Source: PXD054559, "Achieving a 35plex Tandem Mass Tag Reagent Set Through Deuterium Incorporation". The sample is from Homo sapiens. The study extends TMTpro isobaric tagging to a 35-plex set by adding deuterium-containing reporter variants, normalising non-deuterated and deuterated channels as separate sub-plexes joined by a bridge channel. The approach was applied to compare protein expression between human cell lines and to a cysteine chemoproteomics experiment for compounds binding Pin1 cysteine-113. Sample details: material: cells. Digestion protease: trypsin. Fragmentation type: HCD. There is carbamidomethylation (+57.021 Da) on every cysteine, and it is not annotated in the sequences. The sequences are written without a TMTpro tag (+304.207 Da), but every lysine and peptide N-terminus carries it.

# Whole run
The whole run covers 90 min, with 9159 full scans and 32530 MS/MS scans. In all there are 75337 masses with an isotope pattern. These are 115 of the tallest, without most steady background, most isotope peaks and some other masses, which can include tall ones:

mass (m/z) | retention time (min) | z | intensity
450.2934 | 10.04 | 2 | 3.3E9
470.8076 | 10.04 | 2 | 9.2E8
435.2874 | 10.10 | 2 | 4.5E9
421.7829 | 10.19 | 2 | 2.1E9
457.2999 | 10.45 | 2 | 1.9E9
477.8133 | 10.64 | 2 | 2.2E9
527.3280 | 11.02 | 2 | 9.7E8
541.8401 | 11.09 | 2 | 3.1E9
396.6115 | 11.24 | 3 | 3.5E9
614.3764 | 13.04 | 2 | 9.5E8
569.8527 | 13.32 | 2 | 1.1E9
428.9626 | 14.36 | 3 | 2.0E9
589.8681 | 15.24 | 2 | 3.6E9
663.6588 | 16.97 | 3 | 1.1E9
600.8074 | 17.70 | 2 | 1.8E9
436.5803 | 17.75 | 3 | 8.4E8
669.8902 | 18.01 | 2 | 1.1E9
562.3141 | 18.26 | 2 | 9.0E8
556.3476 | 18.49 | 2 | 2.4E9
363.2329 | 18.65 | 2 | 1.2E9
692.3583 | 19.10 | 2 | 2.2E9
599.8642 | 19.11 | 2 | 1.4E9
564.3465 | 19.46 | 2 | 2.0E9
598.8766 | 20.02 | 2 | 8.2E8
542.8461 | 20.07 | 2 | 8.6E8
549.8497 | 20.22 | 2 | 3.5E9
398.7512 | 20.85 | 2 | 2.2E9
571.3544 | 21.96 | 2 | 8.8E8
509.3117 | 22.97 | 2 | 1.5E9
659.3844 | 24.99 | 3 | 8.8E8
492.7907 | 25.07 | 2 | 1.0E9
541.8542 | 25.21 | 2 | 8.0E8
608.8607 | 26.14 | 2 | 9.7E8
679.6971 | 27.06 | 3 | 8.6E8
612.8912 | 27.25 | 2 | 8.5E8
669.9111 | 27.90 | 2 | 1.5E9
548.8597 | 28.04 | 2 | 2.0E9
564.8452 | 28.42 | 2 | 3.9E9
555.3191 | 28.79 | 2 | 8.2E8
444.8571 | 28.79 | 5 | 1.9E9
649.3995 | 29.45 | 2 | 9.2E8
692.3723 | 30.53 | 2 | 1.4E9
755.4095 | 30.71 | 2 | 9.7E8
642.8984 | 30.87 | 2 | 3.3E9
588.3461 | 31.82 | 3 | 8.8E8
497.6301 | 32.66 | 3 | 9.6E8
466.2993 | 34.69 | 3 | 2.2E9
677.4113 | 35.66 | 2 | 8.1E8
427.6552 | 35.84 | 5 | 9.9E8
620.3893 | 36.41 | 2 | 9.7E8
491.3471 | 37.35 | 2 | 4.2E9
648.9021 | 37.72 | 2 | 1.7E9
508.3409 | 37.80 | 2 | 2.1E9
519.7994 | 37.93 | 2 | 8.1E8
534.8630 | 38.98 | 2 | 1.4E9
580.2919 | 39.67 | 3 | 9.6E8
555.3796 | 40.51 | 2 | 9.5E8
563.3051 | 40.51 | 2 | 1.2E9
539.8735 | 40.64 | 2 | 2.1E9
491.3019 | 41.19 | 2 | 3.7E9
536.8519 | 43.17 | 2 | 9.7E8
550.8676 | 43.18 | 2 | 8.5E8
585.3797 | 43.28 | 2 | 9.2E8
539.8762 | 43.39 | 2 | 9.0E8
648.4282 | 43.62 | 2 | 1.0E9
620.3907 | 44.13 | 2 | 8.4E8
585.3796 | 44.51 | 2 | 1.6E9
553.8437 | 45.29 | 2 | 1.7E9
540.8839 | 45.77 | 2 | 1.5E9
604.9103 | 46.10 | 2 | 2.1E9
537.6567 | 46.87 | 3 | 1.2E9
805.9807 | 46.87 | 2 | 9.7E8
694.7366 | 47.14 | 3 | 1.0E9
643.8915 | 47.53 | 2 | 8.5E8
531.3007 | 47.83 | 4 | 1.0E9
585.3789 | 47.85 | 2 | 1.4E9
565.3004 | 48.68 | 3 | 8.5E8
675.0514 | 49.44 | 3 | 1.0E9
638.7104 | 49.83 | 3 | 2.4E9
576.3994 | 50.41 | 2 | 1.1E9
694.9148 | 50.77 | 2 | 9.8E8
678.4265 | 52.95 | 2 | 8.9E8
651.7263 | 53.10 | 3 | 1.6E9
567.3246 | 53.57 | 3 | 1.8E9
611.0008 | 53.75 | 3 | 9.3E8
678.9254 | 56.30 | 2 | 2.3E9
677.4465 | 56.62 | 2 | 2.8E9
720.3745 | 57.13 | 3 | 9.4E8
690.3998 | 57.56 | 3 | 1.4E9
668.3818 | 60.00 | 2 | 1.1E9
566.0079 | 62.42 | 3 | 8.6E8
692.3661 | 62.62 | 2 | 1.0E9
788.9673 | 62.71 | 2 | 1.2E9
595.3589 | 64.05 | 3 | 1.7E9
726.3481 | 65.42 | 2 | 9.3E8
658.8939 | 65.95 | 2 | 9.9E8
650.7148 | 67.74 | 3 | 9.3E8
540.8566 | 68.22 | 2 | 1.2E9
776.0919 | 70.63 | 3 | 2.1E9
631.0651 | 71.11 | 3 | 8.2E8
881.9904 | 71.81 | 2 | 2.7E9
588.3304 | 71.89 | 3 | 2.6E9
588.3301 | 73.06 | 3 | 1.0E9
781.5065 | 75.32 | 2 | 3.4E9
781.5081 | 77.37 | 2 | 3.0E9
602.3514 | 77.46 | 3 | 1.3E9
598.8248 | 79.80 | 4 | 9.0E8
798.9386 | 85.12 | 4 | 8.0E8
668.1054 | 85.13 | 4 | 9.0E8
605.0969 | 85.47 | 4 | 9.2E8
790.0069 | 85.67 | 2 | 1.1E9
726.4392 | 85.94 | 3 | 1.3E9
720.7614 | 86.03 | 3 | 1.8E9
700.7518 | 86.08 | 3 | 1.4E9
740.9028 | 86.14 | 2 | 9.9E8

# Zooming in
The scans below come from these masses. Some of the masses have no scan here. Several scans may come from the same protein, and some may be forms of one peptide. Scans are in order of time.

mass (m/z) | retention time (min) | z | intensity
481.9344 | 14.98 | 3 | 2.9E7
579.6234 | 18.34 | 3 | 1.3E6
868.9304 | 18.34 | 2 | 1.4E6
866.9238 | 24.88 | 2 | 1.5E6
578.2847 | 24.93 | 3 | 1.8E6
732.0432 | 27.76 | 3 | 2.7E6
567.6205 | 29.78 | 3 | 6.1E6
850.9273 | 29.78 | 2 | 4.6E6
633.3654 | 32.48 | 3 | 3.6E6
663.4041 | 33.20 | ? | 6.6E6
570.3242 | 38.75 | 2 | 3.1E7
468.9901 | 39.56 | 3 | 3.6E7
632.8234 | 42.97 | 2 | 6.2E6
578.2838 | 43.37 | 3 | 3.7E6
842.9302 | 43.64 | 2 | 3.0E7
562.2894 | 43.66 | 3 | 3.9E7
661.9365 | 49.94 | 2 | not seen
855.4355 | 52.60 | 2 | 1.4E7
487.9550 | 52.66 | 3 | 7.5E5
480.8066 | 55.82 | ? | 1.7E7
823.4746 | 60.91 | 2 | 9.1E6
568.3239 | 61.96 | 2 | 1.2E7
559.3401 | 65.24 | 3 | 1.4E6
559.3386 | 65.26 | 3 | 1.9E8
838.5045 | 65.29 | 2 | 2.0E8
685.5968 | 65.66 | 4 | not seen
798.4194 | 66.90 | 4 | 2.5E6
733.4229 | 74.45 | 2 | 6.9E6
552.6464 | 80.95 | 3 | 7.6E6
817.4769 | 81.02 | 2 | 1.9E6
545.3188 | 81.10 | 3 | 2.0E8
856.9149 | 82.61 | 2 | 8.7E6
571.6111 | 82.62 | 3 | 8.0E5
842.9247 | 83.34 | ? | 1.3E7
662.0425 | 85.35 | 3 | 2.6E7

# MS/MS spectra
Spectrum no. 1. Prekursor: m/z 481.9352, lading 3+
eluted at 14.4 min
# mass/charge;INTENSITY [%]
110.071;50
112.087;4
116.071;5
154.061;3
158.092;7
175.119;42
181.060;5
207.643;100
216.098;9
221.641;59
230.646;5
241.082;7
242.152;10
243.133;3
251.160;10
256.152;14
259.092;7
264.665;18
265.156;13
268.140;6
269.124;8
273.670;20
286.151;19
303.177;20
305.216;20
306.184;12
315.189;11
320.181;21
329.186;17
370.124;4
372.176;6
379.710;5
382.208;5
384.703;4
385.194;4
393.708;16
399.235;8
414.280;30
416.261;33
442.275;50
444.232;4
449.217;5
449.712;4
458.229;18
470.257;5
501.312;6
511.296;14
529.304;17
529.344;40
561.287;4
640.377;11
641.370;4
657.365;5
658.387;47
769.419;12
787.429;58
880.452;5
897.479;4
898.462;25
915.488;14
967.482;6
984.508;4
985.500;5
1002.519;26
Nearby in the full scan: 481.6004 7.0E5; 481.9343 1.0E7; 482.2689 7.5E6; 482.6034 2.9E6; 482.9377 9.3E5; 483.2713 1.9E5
Ion assignments:
- 175.119: y1
- 303.177: y2
- 416.261: y3
- 529.344: y4
- 658.387: y5
- 787.429: y6
- 915.488: y7
- 1002.519: y8
- 442.275: b1
- 221.641: b1^2+
- 529.304: b2
- 265.156: b2^2+
- 657.365: b3
- 329.186: b3^2+
- 393.708: b4^2+
- 458.229: b5^2+
- 158.092: y1-NH3
- 286.151: y2-NH3
- 399.235: y3-NH3
- 640.377: y5-H2O
- 641.370: y5-NH3
- 769.419: y6-H2O
- 897.479: y7-H2O
- 898.462: y7-NH3
- 984.508: y8-H2O
- 985.500: y8-NH3
- 511.296: b2-H2O
- 256.152: b2-H2O^2+
- 320.181: b3-H2O^2+
- 384.703: b4-H2O^2+
- 385.194: b4-NH3^2+
- 449.217: b5-H2O^2+
- 449.712: b5-NH3^2+
- 414.280: a1
- 501.312: a2
- 216.098: internal SQ
- 241.082: internal EE-H2O
- 242.152: internal LQ
- 243.133: internal EL
- 259.092: internal EE
- 372.176: internal EEL
- 110.071: Imm-H
- 112.087: Imm-R-NH3
- 305.216: tag ion
Proposed sequence: HSQEELLQR
Estimated confidence: near certain
Alternative assignments: -
From: Enhancer of mRNA-decapping protein 4 (EDC4, Q6P2E9)

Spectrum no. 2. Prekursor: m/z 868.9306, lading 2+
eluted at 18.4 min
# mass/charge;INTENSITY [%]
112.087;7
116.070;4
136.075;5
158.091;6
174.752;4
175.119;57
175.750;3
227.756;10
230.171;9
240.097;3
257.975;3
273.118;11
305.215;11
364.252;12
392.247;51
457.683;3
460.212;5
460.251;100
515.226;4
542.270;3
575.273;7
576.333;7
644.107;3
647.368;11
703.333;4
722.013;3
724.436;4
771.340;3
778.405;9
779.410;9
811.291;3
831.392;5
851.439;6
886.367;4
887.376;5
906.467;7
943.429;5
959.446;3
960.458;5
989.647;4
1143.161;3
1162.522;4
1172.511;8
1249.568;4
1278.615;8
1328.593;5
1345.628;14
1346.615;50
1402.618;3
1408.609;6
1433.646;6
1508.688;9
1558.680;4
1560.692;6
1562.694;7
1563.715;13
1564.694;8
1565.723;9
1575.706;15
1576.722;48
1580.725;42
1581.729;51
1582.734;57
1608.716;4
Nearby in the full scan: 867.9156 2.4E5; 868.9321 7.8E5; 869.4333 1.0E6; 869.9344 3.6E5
Ion assignments:
- 175.119: y1
- 460.251: y4
- 575.273: y5
- 703.333: y6
- 831.392: y7
- 959.446: y8
- 1345.628: y12
- 392.247: b1
- 576.333: b3
- 647.368: b4
- 778.405: b5
- 906.467: b6
- 158.091: y1-NH3
- 273.118: y2-NH3
- 1328.593: y12-NH3
- 364.252: a1
- 515.226: internal PSAMQ
- 112.087: Imm-R-NH3
- 305.215: tag ion
- 779.410: b5 13C
Proposed sequence: SPSAMQQQDGLDR
Estimated confidence: near certain
Alternative assignments: -
From: TBC1 domain family member 4 (TBC1D4, O60343)

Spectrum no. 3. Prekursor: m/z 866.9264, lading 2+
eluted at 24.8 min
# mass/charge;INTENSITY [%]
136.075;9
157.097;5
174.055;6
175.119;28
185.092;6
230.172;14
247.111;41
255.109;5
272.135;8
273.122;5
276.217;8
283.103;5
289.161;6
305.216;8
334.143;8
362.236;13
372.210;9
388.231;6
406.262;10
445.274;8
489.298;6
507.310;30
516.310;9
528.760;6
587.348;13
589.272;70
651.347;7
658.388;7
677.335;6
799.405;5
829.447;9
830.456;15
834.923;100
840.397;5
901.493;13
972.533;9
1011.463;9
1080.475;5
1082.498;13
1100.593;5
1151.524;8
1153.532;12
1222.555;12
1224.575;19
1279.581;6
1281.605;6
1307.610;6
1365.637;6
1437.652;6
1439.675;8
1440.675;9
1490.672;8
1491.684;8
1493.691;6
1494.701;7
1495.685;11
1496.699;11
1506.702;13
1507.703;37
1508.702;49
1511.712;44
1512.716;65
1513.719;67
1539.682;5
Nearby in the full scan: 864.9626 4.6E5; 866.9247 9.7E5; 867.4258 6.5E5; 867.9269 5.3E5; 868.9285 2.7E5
Ion assignments:
- 175.119: y1
- 289.161: y2
- 388.231: y3
- 677.335: y5
- 840.397: y6
- 1011.463: y8
- 1082.498: y9
- 1153.532: y10
- 1224.575: y11
- 362.236: b1
- 651.347: b4
- 272.135: y2-NH3
- 589.272: y4-NH3
- 1307.610: y12-CH4SO
- 445.274: b2-CH4SO
- 516.310: b3-CH4SO
- 587.348: b4-CH4SO
- 829.447: b7-CH4SO
- 834.923: parent-CH4SO^2+
- 136.075: Imm-Y
- 305.216: tag ion
Proposed sequence: GM[Oxidation]AAAGNYAW[Dioxidation]VNR
Estimated confidence: very likely
Alternative assignments: -
From: RNA-splicing ligase RtcB homolog (RTCB, Q9Y3I0)

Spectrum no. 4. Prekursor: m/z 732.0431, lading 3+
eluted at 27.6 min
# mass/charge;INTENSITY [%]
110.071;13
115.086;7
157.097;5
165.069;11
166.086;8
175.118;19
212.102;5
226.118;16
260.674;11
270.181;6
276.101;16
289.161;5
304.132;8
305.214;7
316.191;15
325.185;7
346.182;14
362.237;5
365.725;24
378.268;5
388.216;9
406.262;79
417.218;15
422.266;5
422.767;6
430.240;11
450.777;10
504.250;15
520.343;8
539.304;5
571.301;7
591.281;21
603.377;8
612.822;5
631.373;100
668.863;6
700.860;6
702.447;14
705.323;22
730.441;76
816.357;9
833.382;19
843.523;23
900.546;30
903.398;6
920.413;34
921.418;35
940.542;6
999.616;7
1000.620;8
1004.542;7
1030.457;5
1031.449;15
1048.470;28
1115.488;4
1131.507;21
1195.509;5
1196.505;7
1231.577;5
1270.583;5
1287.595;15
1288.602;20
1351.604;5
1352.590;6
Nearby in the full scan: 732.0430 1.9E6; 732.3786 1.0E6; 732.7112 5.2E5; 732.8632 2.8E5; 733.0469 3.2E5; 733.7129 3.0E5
Ion assignments:
- 175.118: y1
- 289.161: y2
- 346.182: y3
- 417.218: y4
- 504.250: y5
- 591.281: y6
- 705.323: y7
- 833.382: y8
- 920.413: y9
- 1048.470: y10
- 1195.509: y11
- 1351.604: y13
- 406.262: b1
- 631.373: b3
- 730.441: b4
- 843.523: b5
- 900.546: b6
- 999.616: b7
- 816.357: y8-NH3
- 903.398: y9-NH3
- 1030.457: y10-H2O
- 1031.449: y10-NH3
- 1131.507: y11-CH4SO
- 1287.595: y13-CH4SO
- 378.268: a1
- 603.377: a3
- 702.447: a4
- 157.097: internal GV
- 226.118: internal PQ
- 270.181: internal VIG
- 276.101: internal M[Oxidation]Q
- 304.132: internal GVM[Oxidation]
- 325.185: internal PQV
- 305.214: tag ion
- 921.418: y9 13C
- 1000.620: b7 13C
- 1196.505: y11 13C
- 1288.602: y13-CH4SO 13C
Proposed sequence: TPQVIGVM[Oxidation]QSQNSSAGNR
Estimated confidence: near certain
Alternative assignments: -
From: Cleavage and polyadenylation specificity factor subunit 4 (CPSF4, O95639)

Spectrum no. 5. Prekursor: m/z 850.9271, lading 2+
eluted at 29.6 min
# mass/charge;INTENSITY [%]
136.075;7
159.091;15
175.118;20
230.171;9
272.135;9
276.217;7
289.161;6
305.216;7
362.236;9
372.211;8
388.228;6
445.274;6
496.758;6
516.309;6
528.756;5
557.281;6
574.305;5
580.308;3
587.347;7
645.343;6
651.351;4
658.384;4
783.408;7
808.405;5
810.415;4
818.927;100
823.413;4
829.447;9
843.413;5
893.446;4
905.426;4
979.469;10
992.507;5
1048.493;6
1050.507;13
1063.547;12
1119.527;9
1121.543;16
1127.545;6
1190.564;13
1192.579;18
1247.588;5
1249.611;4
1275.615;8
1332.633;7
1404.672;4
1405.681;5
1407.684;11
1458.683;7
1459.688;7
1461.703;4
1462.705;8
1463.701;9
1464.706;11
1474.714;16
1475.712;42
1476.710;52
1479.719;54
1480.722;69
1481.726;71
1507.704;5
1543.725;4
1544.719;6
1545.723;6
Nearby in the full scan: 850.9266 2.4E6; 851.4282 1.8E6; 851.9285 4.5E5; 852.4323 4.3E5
Compared with scan 3, this peptide measures about 32.00 Da lighter. Shared peaks include that scan's b1, b4, y1, y2 and y3. Shifted by that mass: that scan's y5 to 645.343, y6 to 808.405, y8 to 979.469, y9 to 1050.507, y10 to 1121.543.
Ion assignments:
- 175.118: y1
- 289.161: y2
- 388.228: y3
- 574.305: y4
- 645.343: y5
- 808.405: y6
- 979.469: y8
- 1050.507: y9
- 1121.543: y10
- 1192.579: y11
- 362.236: b1
- 580.308: b3
- 651.351: b4
- 893.446: b7
- 1127.545: b9
- 272.135: y2-NH3
- 557.281: y4-NH3
- 905.426: y7-NH3
- 1275.615: y12-CH4SO
- 445.274: b2-CH4SO
- 516.309: b3-CH4SO
- 587.347: b4-CH4SO
- 658.384: b5-CH4SO
- 829.447: b7-CH4SO
- 992.507: b8-CH4SO
- 1063.547: b9-CH4SO
- 818.927: parent-CH4SO^2+
- 136.075: Imm-Y
- 159.091: Imm-W
- 305.216: tag ion
Proposed sequence: GM[Oxidation]AAAGNYAWVNR
Estimated confidence: near certain
Alternative assignments: -
From: RNA-splicing ligase RtcB homolog (RTCB, Q9Y3I0)

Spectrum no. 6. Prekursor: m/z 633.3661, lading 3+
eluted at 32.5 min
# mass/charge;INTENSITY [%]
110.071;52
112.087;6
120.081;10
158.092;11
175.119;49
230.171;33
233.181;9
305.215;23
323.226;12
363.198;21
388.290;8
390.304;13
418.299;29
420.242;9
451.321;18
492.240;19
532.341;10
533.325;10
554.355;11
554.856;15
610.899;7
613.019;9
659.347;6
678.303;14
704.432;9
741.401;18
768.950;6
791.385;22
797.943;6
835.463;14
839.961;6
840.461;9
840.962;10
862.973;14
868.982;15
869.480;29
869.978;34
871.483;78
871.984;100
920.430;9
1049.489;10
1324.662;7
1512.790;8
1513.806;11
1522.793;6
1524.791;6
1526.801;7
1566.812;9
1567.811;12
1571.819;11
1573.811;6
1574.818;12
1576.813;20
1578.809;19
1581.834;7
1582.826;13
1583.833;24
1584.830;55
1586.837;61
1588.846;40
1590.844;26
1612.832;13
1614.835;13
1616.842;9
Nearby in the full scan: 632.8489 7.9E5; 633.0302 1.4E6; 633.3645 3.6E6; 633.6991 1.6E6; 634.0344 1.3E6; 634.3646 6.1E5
Ion assignments:
- 175.119: y1
- 363.198: y3
- 492.240: y4
- 678.303: y6
- 791.385: y7
- 920.430: y8
- 418.299: b1
- 554.355: b4^2+
- 610.899: b5^2+
- 158.092: y1-NH3
- 390.304: a1
- 112.087: Imm-R-NH3
- 305.215: tag ion
- 554.856: b4^2+ 13C
Proposed sequence: IKQELGEESTR
Estimated confidence: near certain
Alternative assignments: -
From: Protein PRRC2B (PRRC2B, Q5JSZ5)

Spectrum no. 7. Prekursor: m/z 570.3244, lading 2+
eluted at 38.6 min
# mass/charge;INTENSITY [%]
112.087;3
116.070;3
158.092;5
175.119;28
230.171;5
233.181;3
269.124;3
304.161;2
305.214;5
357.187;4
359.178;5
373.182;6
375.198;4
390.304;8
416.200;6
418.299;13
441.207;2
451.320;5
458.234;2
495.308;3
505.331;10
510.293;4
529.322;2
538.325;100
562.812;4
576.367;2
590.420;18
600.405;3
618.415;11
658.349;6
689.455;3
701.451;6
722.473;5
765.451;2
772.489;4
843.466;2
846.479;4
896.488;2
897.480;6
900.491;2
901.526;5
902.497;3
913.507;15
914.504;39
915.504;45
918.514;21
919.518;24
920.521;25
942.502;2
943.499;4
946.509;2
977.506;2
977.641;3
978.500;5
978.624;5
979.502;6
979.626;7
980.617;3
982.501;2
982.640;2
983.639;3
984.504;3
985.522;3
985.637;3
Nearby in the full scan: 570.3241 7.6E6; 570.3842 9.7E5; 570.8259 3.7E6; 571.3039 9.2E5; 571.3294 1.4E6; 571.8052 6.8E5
Ion assignments:
- 175.119: y1
- 304.161: y2
- 375.198: y3
- 418.299: b1
- 505.331: b2
- 618.415: b3
- 765.451: b4
- 158.092: y1-NH3
- 357.187: y3-H2O
- 458.234: y4-CH4SO
- 658.349: y6-CH4SO
- 600.405: b3-H2O
- 701.451: b4-CH4SO
- 772.489: b5-CH4SO
- 901.526: b6-CH4SO
- 390.304: a1
- 590.420: a3
- 538.325: parent-CH4SO^2+
- 112.087: Imm-R-NH3
- 305.214: tag ion
Proposed sequence: ISIM[Oxidation]AER
Estimated confidence: near certain
Alternative assignments: -
From: Leucine-rich PPR motif-containing protein, mitochondrial (LRPPRC, P42704)

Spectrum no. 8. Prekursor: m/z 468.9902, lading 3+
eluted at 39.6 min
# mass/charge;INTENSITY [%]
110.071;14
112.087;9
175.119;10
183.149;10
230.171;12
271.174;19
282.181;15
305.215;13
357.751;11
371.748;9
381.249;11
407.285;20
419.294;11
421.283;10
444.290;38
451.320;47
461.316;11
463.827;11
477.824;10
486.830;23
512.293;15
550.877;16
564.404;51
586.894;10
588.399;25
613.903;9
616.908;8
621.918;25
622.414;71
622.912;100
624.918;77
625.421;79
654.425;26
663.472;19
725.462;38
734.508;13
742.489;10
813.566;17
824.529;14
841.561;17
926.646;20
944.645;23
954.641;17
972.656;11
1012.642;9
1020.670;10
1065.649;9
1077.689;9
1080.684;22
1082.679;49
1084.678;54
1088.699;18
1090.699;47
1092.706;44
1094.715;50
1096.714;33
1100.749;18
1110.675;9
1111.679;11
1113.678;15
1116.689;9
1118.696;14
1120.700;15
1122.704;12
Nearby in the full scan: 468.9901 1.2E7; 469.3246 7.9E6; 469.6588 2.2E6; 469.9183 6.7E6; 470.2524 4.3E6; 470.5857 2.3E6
Ion assignments:
- 451.320: y1
- 564.404: y2
- 663.472: y3
- 734.508: y4
- 944.645: y6
- 461.316: b1
- 742.489: b4
- 371.748: b4^2+
- 841.561: b5
- 421.283: b5^2+
- 954.641: b6
- 477.824: b6^2+
- 271.174: b2-NH3^2+
- 654.425: b3-NH3
- 725.462: b4-NH3
- 824.529: b5-NH3
- 813.566: a5
- 926.646: a6
- 282.181: internal PLA
- 381.249: internal PLAV
- 112.087: Imm-R-NH3
- 305.215: tag ion
Proposed sequence: RPLAVLK
Estimated confidence: toss-up
Alternative assignments: RPIAVIK (toss-up)
From: RNA-splicing ligase RtcB homolog (RTCB, Q9Y3I0) (or a close relative)

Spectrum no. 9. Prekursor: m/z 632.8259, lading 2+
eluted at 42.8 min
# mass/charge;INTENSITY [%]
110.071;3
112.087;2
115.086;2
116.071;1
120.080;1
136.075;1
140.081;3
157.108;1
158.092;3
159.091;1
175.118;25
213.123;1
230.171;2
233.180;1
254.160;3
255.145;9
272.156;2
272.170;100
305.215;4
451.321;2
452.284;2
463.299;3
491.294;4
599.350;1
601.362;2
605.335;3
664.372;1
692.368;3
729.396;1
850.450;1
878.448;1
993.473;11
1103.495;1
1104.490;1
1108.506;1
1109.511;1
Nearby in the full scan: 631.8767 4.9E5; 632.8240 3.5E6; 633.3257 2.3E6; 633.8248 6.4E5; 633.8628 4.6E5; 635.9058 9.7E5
Ion assignments:
- 175.118: y1
- 272.170: y2
- 491.294: b1
- 605.335: b2
- 692.368: b3
- 878.448: b4
- 993.473: b5
- 157.108: y1-H2O
- 158.092: y1-NH3
- 254.160: y2-H2O
- 255.145: y2-NH3
- 463.299: a1
- 664.372: a3
- 850.450: a4
- 112.087: Imm-R-NH3
- 159.091: Imm-W
- 305.215: tag ion
Proposed sequence: WNSWDPR
Estimated confidence: near certain
Alternative assignments: -
From: Protein PRRC2B (PRRC2B, Q5JSZ5)

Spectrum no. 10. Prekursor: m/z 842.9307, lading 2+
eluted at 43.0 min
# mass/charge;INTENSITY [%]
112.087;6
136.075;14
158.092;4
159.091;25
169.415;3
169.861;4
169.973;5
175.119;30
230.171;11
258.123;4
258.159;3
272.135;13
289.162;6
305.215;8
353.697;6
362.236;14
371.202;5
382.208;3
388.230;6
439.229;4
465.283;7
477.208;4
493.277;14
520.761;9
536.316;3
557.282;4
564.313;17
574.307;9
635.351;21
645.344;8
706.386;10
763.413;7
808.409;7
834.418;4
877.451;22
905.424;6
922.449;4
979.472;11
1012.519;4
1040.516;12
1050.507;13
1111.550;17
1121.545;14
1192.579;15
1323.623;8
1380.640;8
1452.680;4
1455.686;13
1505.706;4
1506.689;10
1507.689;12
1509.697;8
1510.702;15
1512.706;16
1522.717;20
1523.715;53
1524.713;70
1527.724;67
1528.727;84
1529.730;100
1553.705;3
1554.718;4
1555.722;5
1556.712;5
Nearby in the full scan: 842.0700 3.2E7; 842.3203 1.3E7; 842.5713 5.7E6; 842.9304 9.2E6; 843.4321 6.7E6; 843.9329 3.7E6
Against scan 5, the neutral mass is about 15.99 Da lighter. The peaks in common include scan 5's y3, y4, y5, y6, y8, y9, y10 and y11. Moved by the same mass: scan 5's b3 to 564.313, b4 to 635.351, b7 to 877.451, b9 to 1111.550.
Ion assignments:
- 175.119: y1
- 289.162: y2
- 388.230: y3
- 574.307: y4
- 645.344: y5
- 808.409: y6
- 922.449: y7
- 979.472: y8
- 1050.507: y9
- 1121.545: y10
- 1192.579: y11
- 1323.623: y12
- 362.236: b1
- 493.277: b2
- 564.313: b3
- 635.351: b4
- 706.386: b5
- 763.413: b6
- 877.451: b7
- 1040.516: b8
- 1111.550: b9
- 158.092: y1-NH3
- 272.135: y2-NH3
- 371.202: y3-NH3
- 557.282: y4-NH3
- 905.424: y7-NH3
- 465.283: a2
- 536.316: a3
- 1012.519: a8
- 834.418: parent-NH3^2+
- 112.087: Imm-R-NH3
- 136.075: Imm-Y
- 159.091: Imm-W
- 305.215: tag ion
Proposed sequence: GMAAAGNYAWVNR
Estimated confidence: near certain
Alternative assignments: -
From: RNA-splicing ligase RtcB homolog (RTCB, Q9Y3I0)

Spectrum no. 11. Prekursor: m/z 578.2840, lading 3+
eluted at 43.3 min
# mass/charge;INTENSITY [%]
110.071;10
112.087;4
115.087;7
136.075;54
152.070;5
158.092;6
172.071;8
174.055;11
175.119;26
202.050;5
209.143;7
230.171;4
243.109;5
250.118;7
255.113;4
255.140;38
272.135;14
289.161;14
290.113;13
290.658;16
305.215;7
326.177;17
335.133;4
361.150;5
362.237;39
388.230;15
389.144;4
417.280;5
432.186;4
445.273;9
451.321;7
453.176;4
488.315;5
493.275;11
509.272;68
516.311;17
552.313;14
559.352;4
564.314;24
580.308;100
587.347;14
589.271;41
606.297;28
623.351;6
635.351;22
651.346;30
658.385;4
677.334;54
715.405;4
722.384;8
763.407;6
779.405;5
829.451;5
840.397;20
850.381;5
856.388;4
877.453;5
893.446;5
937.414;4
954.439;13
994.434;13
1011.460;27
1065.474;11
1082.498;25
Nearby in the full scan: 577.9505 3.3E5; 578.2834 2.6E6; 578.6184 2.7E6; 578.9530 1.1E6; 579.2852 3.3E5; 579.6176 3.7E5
The same neutral mass as scan 3, in a different charge state, but 18 min later. Recurring here: that scan's b4, y1, y2, y3, y5, y6, y8 and y9.
Ion assignments:
- 175.119: y1
- 289.161: y2
- 388.230: y3
- 606.297: y4
- 677.334: y5
- 840.397: y6
- 954.439: y7
- 1011.460: y8
- 1082.498: y9
- 362.237: b1
- 509.272: b2
- 580.308: b3
- 651.346: b4
- 722.384: b5
- 779.405: b6
- 893.446: b7
- 158.092: y1-NH3
- 272.135: y2-NH3
- 589.271: y4-NH3
- 937.414: y7-NH3
- 994.434: y8-NH3
- 1065.474: y9-NH3
- 445.273: b2-CH4SO
- 516.311: b3-CH4SO
- 587.347: b4-CH4SO
- 658.385: b5-CH4SO
- 715.405: b6-CH4SO
- 829.451: b7-CH4SO
- 552.313: a3
- 623.351: a4
- 172.071: internal GN
- 243.109: internal AGN
- 290.113: internal AW[Dioxidation]
- 335.133: internal GNY
- 361.150: internal M[Oxidation]AAA
- 432.186: internal W[Dioxidation]VN
- 453.176: internal YAW[Dioxidation]
- 112.087: Imm-R-NH3
- 136.075: Imm-Y
- 305.215: tag ion
Proposed sequence: GM[Oxidation]AAAGNYAW[Dioxidation]VNR
Estimated confidence: very likely
Alternative assignments: -
From: RNA-splicing ligase RtcB homolog (RTCB, Q9Y3I0)

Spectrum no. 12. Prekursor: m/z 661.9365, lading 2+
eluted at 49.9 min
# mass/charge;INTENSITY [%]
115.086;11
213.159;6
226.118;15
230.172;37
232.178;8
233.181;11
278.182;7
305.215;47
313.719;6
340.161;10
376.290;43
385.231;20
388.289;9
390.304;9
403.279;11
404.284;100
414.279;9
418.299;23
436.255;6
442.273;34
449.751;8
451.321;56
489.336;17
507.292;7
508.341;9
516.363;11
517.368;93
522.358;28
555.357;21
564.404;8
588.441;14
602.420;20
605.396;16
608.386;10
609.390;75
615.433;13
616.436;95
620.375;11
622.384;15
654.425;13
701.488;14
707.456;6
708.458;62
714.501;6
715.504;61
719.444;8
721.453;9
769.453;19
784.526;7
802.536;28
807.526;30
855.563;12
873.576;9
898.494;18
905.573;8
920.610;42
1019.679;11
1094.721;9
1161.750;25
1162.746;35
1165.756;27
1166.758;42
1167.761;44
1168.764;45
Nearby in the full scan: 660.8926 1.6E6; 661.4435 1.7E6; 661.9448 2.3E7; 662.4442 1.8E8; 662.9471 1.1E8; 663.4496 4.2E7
Ion assignments:
- 451.321: y1
- 508.341: y2
- 622.384: y3
- 721.453: y4
- 905.573: y6
- 418.299: b1
- 489.336: b2
- 602.420: b3
- 701.488: b4
- 390.304: a1
- 305.215: tag ion
Proposed sequence: LALVNGK
Estimated confidence: very likely
Alternative assignments: -
From: Enhancer of mRNA-decapping protein 4 (EDC4, Q6P2E9)
Probably co-isolated: VLVVSAK [z=2] - b2 517.368, y2 522.358, y3 609.390, b3 616.436, y4 708.458, b4 715.504, b5 802.536, y5 807.526, b6 873.576, y6 920.610

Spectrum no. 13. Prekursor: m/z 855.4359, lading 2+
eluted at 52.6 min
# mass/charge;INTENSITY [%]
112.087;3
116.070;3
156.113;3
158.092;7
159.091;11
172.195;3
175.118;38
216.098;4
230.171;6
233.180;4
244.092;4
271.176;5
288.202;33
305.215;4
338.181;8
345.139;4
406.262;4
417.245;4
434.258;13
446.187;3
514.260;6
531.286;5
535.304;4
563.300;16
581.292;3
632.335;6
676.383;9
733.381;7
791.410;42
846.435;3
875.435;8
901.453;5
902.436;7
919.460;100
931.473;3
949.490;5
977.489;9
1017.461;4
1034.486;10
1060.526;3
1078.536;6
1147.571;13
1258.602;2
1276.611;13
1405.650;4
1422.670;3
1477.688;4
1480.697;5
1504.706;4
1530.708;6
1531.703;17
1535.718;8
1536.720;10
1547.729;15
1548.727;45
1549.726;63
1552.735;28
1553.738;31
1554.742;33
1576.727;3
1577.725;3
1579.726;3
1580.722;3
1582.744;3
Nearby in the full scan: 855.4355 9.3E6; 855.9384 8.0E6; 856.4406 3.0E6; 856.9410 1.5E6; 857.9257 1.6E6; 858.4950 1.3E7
Ion assignments:
- 175.118: y1
- 288.202: y2
- 417.245: y3
- 531.286: y4
- 632.335: y5
- 733.381: y6
- 919.460: y7
- 1034.486: y8
- 1147.571: y9
- 1276.611: y10
- 434.258: b1
- 563.300: b2
- 676.383: b3
- 791.410: b4
- 977.489: b5
- 1078.536: b6
- 1422.670: b9
- 158.092: y1-NH3
- 271.176: y2-NH3
- 514.260: y4-NH3
- 901.453: y7-H2O
- 902.436: y7-NH3
- 1017.461: y8-NH3
- 1258.602: y10-H2O
- 1060.526: b6-H2O
- 1405.650: b9-NH3
- 406.262: a1
- 535.304: a2
- 949.490: a5
- 846.435: parent-H2O^2+
- 216.098: internal TN
- 244.092: internal NE
- 345.139: internal TNE
- 446.187: internal TTNE
- 112.087: Imm-R-NH3
- 159.091: Imm-W
- 305.215: tag ion
Proposed sequence: EELDWTTNELR
Estimated confidence: likely
Alternative assignments: EEIDWTTNELR (long shot)
From: Syntaxin-10 (STX10, O60499) (or a close relative)

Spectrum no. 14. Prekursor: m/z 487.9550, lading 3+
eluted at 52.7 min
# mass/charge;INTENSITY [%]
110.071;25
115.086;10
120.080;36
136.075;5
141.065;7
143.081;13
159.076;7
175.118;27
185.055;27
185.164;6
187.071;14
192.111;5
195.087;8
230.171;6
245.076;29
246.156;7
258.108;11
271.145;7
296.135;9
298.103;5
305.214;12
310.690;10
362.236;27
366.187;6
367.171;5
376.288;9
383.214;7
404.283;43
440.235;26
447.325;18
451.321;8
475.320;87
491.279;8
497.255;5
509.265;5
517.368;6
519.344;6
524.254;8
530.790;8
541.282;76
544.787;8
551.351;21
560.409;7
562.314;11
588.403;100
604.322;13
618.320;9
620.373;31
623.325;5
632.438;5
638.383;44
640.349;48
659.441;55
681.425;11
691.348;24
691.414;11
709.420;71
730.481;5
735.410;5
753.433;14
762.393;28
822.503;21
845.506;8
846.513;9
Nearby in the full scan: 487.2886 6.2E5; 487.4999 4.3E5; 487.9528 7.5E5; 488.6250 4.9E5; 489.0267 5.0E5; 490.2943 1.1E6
Ion assignments:
- 175.118: y1
- 246.156: y2
- 383.214: y3
- 192.111: y3^2+
- 440.235: y4
- 541.282: y5
- 271.145: y5^2+
- 640.349: y6
- 753.433: y7
- 404.283: b1
- 551.351: b2
- 638.383: b3
- 709.420: b4
- 822.503: b5
- 366.187: y3-NH3
- 524.254: y5-NH3
- 623.325: y6-NH3
- 620.373: b3-H2O
- 691.414: b4-H2O
- 376.288: a1
- 681.425: a4
- 141.065: internal SA-H2O
- 159.076: internal SA
- 195.087: internal GH
- 296.135: internal TGH
- 367.171: internal TGHA
- 110.071: Imm-H
- 120.080: Imm-F
- 305.214: tag ion
Proposed sequence: VFSALVTGHAR
Estimated confidence: near certain
Alternative assignments: -
From: Leucine-rich PPR motif-containing protein, mitochondrial (LRPPRC, P42704)

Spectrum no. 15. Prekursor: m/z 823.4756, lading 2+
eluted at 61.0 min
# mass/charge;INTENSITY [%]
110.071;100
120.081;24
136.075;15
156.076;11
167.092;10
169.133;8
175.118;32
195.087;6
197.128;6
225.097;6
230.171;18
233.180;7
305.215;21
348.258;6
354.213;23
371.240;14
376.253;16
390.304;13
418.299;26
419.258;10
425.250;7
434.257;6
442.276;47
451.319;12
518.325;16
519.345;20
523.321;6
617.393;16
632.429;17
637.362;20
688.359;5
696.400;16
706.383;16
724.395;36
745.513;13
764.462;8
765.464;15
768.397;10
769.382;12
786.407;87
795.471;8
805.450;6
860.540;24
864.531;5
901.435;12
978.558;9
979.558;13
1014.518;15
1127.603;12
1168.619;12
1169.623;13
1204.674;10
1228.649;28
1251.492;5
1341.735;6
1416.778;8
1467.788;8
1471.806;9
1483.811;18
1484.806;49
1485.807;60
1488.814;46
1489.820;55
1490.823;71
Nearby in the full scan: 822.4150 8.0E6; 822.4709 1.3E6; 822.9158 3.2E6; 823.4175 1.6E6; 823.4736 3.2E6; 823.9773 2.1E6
Ion assignments:
- 175.118: y1
- 371.240: y3
- 442.276: y4
- 786.407: y7
- 901.435: y8
- 1014.518: y9
- 1127.603: y10
- 1228.649: y11
- 418.299: b1
- 519.345: b2
- 632.429: b3
- 745.513: b4
- 860.540: b5
- 1204.674: b8
- 354.213: y3-NH3
- 425.250: y4-NH3
- 768.397: y7-H2O
- 769.382: y7-NH3
- 390.304: a1
- 305.215: tag ion
Proposed sequence: LTILDQSEAPVR
Estimated confidence: near certain
Alternative assignments: -
From: TNF receptor-associated factor 6 (TRAF6, Q9Y4K3)

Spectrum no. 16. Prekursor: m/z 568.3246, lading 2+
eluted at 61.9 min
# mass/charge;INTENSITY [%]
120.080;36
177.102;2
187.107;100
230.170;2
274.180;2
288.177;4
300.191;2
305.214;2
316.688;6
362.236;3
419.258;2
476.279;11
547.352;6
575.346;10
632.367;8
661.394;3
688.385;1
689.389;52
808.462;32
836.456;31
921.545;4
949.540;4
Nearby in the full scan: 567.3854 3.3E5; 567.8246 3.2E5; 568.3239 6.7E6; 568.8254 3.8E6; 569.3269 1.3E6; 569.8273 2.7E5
Ion assignments:
- 187.107: y2
- 300.191: y3
- 362.236: b1
- 419.258: b2
- 476.279: b3
- 575.346: b4
- 632.367: b5
- 689.389: b6
- 836.456: b7
- 949.540: b8
- 547.352: a4
- 661.394: a6
- 808.462: a7
- 921.545: a8
- 120.080: Imm-F
- 305.214: tag ion
Proposed sequence: GGGVGGFLPA
Estimated confidence: near certain
Alternative assignments: -
From: RNA-splicing ligase RtcB homolog (RTCB, Q9Y3I0)

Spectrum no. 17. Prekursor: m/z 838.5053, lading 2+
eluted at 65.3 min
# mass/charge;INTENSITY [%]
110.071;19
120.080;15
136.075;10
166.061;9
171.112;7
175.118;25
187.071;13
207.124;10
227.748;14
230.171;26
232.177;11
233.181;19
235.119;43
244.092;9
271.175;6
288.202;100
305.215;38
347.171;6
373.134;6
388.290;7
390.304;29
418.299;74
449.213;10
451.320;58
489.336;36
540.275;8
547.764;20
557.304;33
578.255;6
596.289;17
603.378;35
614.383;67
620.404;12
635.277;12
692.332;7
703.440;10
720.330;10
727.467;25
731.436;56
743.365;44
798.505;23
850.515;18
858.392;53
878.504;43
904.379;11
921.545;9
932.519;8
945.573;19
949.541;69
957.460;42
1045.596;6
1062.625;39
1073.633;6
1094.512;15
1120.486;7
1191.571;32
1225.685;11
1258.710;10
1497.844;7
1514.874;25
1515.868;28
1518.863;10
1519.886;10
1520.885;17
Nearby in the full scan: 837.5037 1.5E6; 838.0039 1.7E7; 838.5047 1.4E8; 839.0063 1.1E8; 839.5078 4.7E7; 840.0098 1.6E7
Ion assignments:
- 451.320: y1
- 614.383: y2
- 727.467: y3
- 798.505: y4
- 945.573: y5
- 1073.633: y6
- 1258.710: y8
- 418.299: b1
- 489.336: b2
- 603.378: b3
- 731.436: b4
- 878.504: b5
- 949.541: b6
- 1062.625: b7
- 1225.685: b8
- 932.519: b6-NH3
- 1045.596: b7-NH3
- 390.304: a1
- 703.440: a4
- 850.515: a5
- 921.545: a6
- 347.171: internal QFA
- 120.080: Imm-F
- 136.075: Imm-Y
- 305.215: tag ion
Proposed sequence: LANQFAIYK
Estimated confidence: near certain
Alternative assignments: -
From: Leucine-rich PPR motif-containing protein, mitochondrial (LRPPRC, P42704)

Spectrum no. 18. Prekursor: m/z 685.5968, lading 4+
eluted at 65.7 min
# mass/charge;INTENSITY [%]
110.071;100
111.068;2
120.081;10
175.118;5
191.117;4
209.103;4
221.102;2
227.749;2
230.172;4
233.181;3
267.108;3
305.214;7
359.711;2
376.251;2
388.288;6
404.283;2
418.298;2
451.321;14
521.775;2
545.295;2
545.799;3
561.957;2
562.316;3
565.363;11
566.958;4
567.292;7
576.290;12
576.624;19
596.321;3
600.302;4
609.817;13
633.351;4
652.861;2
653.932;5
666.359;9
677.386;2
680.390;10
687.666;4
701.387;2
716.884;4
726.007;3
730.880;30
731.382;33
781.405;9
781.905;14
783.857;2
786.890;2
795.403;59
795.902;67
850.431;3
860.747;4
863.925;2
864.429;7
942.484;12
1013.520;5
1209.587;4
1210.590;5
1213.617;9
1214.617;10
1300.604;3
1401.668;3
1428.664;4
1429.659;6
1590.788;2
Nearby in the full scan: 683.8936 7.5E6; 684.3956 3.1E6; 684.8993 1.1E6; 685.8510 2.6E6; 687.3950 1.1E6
Ion assignments:
- 451.321: y1
- 565.363: y2
- 680.390: y3
- 942.484: y5
- 1013.520: y6
- 376.251: b1
- 562.316: b3
- 359.711: b4^2+
- 545.295: b7^2+
- 609.817: b8^2+
- 666.359: b9^2+
- 730.880: b10^2+
- 863.925: b12^2+
- 576.290: b12^3+
- 701.387: b4-NH3
- 786.890: b11-NH3^2+
- 209.103: internal HA
- 267.108: internal EH
- 110.071: Imm-H
- 120.081: Imm-F
- 305.214: tag ion
- 576.624: b12^3+ 13C
- 731.382: b10^2+ 13C
Proposed sequence: AADRLEEEIEEHAFDDNK
Estimated confidence: near certain
Alternative assignments: -
From: Transmembrane and coiled-coil domain-containing protein 3 (TMCO3, Q6UWJ1)

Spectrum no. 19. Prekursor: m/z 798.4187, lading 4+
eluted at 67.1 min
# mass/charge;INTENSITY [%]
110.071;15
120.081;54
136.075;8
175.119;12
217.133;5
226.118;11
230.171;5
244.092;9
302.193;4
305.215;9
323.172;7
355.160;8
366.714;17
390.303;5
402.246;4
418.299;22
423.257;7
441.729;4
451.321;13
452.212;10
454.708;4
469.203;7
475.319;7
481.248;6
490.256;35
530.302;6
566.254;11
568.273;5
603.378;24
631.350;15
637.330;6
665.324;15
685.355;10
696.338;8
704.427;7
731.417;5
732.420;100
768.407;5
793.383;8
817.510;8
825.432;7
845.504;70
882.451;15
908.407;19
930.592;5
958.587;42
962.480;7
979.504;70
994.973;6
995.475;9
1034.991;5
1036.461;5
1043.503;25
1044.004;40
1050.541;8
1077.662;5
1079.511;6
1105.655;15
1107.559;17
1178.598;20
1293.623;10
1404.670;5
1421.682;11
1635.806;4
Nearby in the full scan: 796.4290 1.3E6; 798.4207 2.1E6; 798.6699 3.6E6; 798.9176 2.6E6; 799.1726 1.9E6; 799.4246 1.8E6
Ion assignments:
- 175.119: y1
- 402.246: y3
- 530.302: y4
- 631.350: y5
- 768.407: y6
- 825.432: y7
- 882.451: y8
- 441.729: y8^2+
- 979.504: y9
- 490.256: y9^2+
- 1050.541: y10
- 1107.559: y11
- 1178.598: y12
- 1293.623: y13
- 1421.682: y14
- 994.973: y19^2+
- 1043.503: y20^2+
- 418.299: b1
- 475.319: b2
- 603.378: b3
- 732.420: b4
- 845.504: b5
- 958.587: b6
- 1105.655: b7
- 962.480: y9-NH3
- 481.248: y9-H2O^2+
- 1404.670: y14-NH3
- 1034.991: y20-NH3^2+
- 390.303: a1
- 704.427: a4
- 817.510: a5
- 930.592: a6
- 1077.662: a7
- 226.118: internal PQ
- 244.092: internal EN
- 323.172: internal PPQ
- 355.160: internal PQE
- 452.212: internal PPQE
- 469.203: internal PQEN
- 566.254: internal PPQEN
- 568.273: internal PQENV
- 665.324: internal PPQENV
- 110.071: Imm-H
- 120.081: Imm-F
- 305.215: tag ion
- 995.475: y19^2+ 13C
- 1044.004: y20^2+ 13C
Proposed sequence: IGQELLFPPQENVQDAGAPGGHTQNLR
Estimated confidence: near certain
Alternative assignments: -
From: Protein PRRC2B (PRRC2B, Q5JSZ5)

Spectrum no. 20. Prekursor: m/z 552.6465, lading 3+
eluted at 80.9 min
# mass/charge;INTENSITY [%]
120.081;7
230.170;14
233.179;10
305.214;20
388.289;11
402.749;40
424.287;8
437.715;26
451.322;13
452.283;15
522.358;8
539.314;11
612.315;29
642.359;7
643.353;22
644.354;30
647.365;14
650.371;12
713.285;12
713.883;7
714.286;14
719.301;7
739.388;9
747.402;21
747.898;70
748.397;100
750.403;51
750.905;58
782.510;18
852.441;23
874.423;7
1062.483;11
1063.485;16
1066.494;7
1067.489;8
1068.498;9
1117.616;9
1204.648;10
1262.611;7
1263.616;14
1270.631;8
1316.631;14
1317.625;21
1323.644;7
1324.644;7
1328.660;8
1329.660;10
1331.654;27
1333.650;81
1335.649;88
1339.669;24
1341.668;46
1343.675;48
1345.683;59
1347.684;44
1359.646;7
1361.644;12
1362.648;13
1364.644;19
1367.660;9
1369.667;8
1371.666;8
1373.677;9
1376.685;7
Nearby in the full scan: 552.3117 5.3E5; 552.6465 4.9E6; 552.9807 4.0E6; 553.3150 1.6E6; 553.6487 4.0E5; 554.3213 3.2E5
Ion assignments:
- 451.322: y1
- 522.358: y2
- 782.510: y4
- 1117.616: y7
- 1204.648: y8
- 452.283: b1
- 539.314: b2
- 874.423: b5
- 424.287: a1
- 120.081: Imm-F
- 305.214: tag ion
Proposed sequence: FSPTDFLAK plus a sodium ion in place of a proton (+21.982 Da), site not determined
Estimated confidence: toss-up
Alternative assignments: -
From: Leucine-rich PPR motif-containing protein, mitochondrial (LRPPRC, P42704), if the peptide is right

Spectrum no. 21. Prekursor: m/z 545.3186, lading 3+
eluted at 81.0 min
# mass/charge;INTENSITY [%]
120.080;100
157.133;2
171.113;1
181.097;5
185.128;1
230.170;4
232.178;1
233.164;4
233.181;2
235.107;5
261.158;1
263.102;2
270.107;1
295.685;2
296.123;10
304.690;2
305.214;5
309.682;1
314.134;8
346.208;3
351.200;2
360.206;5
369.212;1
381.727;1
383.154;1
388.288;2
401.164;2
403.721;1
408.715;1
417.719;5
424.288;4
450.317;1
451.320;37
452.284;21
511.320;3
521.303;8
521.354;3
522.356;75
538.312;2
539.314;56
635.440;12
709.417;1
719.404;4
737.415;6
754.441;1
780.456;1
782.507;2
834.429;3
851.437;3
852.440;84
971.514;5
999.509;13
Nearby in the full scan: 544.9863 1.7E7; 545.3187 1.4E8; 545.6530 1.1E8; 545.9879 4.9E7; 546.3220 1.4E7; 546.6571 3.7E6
Ion assignments:
- 451.320: y1
- 522.356: y2
- 635.440: y3
- 782.507: y4
- 452.284: b1
- 539.314: b2
- 737.415: b4
- 852.440: b5
- 999.509: b6
- 521.303: b2-H2O
- 719.404: b4-H2O
- 834.429: b5-H2O
- 424.288: a1
- 511.320: a2
- 709.417: a4
- 971.514: a6
- 157.133: internal LA-CO
- 185.128: internal LA
- 233.164: internal FL-CO
- 235.107: internal DF-CO
- 261.158: internal FL
- 263.102: internal DF
- 296.123: internal PTD-H2O
- 314.134: internal PTD
- 401.164: internal SPTD
- 120.080: Imm-F
- 305.214: tag ion
Proposed sequence: FSPTDFLAK
Estimated confidence: near certain
Alternative assignments: -
From: Leucine-rich PPR motif-containing protein, mitochondrial (LRPPRC, P42704)

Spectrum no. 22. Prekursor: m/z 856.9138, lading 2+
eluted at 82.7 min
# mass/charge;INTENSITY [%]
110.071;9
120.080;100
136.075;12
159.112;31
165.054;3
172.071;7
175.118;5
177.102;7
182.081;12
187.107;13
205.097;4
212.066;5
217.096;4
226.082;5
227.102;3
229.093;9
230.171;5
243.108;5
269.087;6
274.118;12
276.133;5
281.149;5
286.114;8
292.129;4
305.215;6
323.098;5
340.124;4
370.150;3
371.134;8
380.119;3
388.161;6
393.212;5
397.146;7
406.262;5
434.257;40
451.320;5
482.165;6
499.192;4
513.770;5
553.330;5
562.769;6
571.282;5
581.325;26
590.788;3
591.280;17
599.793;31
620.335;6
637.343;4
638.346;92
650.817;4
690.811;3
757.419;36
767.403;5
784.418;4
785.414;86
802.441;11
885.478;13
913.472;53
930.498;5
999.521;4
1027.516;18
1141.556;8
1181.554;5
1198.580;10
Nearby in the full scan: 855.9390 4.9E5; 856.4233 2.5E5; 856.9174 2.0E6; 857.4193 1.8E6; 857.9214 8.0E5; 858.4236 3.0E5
Ion assignments:
- 182.081: y1
- 281.149: y2
- 434.257: b1
- 581.325: b2
- 638.346: b3
- 785.414: b4
- 913.472: b5
- 1027.516: b6
- 1141.556: b7
- 1198.580: b8
- 620.335: b3-H2O
- 767.403: b4-H2O
- 1181.554: b8-NH3
- 406.262: a1
- 553.330: a2
- 757.419: a4
- 885.478: a5
- 999.521: a6
- 159.112: internal SV-CO
- 172.071: internal NG
- 177.102: internal FG-CO
- 187.107: internal SV
- 205.097: internal FG
- 229.093: internal NN
- 243.108: internal QN
- 274.118: internal GFS-H2O
- 276.133: internal FQ
- 286.114: internal NNG
- 292.129: internal GFS
- 120.080: Imm-F
- 136.075: Imm-Y
- 305.215: tag ion
Proposed sequence: EFGFQNNGFSVY
Estimated confidence: near certain
Alternative assignments: -
From: Nuclear protein localization protein 4 homolog (NPLOC4, Q8TAT6)

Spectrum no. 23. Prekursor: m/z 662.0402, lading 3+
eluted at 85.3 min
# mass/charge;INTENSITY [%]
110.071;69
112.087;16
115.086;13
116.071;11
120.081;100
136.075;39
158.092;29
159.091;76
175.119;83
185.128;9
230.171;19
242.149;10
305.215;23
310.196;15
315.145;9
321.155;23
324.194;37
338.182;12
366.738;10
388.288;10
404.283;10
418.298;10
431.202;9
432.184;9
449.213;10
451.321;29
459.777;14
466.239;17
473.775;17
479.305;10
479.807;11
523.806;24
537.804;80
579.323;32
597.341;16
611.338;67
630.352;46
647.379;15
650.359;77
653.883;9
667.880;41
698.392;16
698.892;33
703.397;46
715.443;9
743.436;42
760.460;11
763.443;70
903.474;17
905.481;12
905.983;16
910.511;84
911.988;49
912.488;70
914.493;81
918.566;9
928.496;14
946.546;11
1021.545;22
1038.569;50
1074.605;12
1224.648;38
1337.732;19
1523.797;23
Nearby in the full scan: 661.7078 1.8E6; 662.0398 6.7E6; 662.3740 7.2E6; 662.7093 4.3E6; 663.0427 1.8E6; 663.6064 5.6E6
Ion assignments:
- 175.119: y1
- 338.182: y2
- 466.239: y3
- 579.323: y4
- 650.359: y5
- 763.443: y6
- 910.511: y7
- 1038.569: y8
- 1224.648: y9
- 1337.732: y10
- 1523.797: y12
- 647.379: b3
- 324.194: b3^2+
- 760.460: b4
- 946.546: b5
- 473.775: b5^2+
- 1074.605: b6
- 537.804: b6^2+
- 611.338: b7^2+
- 667.880: b8^2+
- 703.397: b9^2+
- 158.092: y1-NH3
- 321.155: y2-NH3
- 449.213: y3-NH3
- 1021.545: y8-NH3
- 630.352: b3-NH3
- 743.436: b4-NH3
- 185.128: internal LA
- 242.149: internal LQ
- 315.145: internal WQ
- 112.087: Imm-R-NH3
- 120.081: Imm-F
- 136.075: Imm-Y
- 159.091: Imm-W
- 305.215: tag ion
Proposed sequence: RGEIWQFLALQYR
Estimated confidence: near certain
Alternative assignments: -
From: TBC1 domain family member 4 (TBC1D4, O60343)

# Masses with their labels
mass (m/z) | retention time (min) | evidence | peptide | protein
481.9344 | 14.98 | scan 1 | HSQEELLQR | EDC4
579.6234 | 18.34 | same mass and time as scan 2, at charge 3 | SPSAMQQQDGLDR | TBC1D4
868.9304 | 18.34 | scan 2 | SPSAMQQQDGLDR | TBC1D4
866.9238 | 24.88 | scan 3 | GM[Oxidation]AAAGNYAW[Dioxidation]VNR | RTCB
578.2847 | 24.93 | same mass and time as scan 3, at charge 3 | GM[Oxidation]AAAGNYAW[Dioxidation]VNR | RTCB
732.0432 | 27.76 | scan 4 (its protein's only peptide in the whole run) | TPQVIGVM[Oxidation]QSQNSSAGNR | CPSF4 (rests on one peptide)
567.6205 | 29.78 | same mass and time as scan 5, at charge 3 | GM[Oxidation]AAAGNYAWVNR | RTCB
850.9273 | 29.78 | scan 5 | GM[Oxidation]AAAGNYAWVNR | RTCB
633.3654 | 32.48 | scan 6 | IKQELGEESTR | PRRC2B
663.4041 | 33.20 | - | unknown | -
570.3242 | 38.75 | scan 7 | ISIM[Oxidation]AER | LRPPRC
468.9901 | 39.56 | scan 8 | RPLAVLK (I or L uncertain) | RTCB (or a close relative)
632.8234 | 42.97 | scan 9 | WNSWDPR | PRRC2B
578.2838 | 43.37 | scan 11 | GM[Oxidation]AAAGNYAW[Dioxidation]VNR | RTCB
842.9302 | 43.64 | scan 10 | GMAAAGNYAWVNR | RTCB
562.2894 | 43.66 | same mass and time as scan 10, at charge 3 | GMAAAGNYAWVNR | RTCB
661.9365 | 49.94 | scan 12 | LALVNGK | EDC4
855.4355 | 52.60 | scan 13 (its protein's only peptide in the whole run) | EELDWTTNELR (I or L uncertain) | STX10 (or a close relative) (rests on one peptide)
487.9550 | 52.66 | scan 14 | VFSALVTGHAR | LRPPRC
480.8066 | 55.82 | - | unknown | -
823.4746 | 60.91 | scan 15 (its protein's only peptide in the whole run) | LTILDQSEAPVR | TRAF6 (rests on one peptide)
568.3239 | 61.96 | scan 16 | GGGVGGFLPA | RTCB
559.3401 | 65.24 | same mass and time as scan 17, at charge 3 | LANQFAIYK | LRPPRC
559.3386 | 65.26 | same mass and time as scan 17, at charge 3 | LANQFAIYK | LRPPRC
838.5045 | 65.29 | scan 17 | LANQFAIYK | LRPPRC
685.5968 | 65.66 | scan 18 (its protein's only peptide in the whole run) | AADRLEEEIEEHAFDDNK | TMCO3 (rests on one peptide)
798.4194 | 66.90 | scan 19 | IGQELLFPPQENVQDAGAPGGHTQNLR | PRRC2B
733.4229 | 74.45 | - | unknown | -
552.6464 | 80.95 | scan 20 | FSPTDFLAK with a sodium ion in place of a proton (+21.982 Da); the site is not settled (only a guess) | LRPPRC, if the peptide is right
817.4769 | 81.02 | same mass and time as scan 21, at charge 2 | FSPTDFLAK | LRPPRC
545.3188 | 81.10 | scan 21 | FSPTDFLAK | LRPPRC
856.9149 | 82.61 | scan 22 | EFGFQNNGFSVY | NPLOC4
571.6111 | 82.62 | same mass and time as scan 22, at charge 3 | EFGFQNNGFSVY | NPLOC4
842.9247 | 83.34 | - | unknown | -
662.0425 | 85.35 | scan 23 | RGEIWQFLALQYR | TBC1D4

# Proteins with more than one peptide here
- Scans 1 and 12: 2 peptides of Enhancer of mRNA-decapping protein 4 (EDC4, Q6P2E9). These scans cover residues 206-212 and 966-974 of its 1401 residues.
- Scans 2 and 23: 2 peptides of TBC1 domain family member 4 (TBC1D4, O60343). These scans cover residues 787-799 and 924-936 of its 1298 residues.
- Scans 3, 5, 8, 10, 11 and 16: 3 peptides of RNA-splicing ligase RtcB homolog (RTCB, Q9Y3I0). These scans cover residues 56-65, 309-321 and 498-504 of its 505 residues. 1 of the peptides could also come from a close relative.
- Scans 6, 9 and 19: 3 peptides of Protein PRRC2B (PRRC2B, Q5JSZ5). These scans cover residues 404-410, 825-851 and 962-972 of its 2229 residues.
- Scans 7, 14, 17 and 21: 4 peptides of Leucine-rich PPR motif-containing protein, mitochondrial (LRPPRC, P42704). These scans cover residues 179-187, 234-244 and 1237-1252 of its 1394 residues. Scan 20 may belong here too.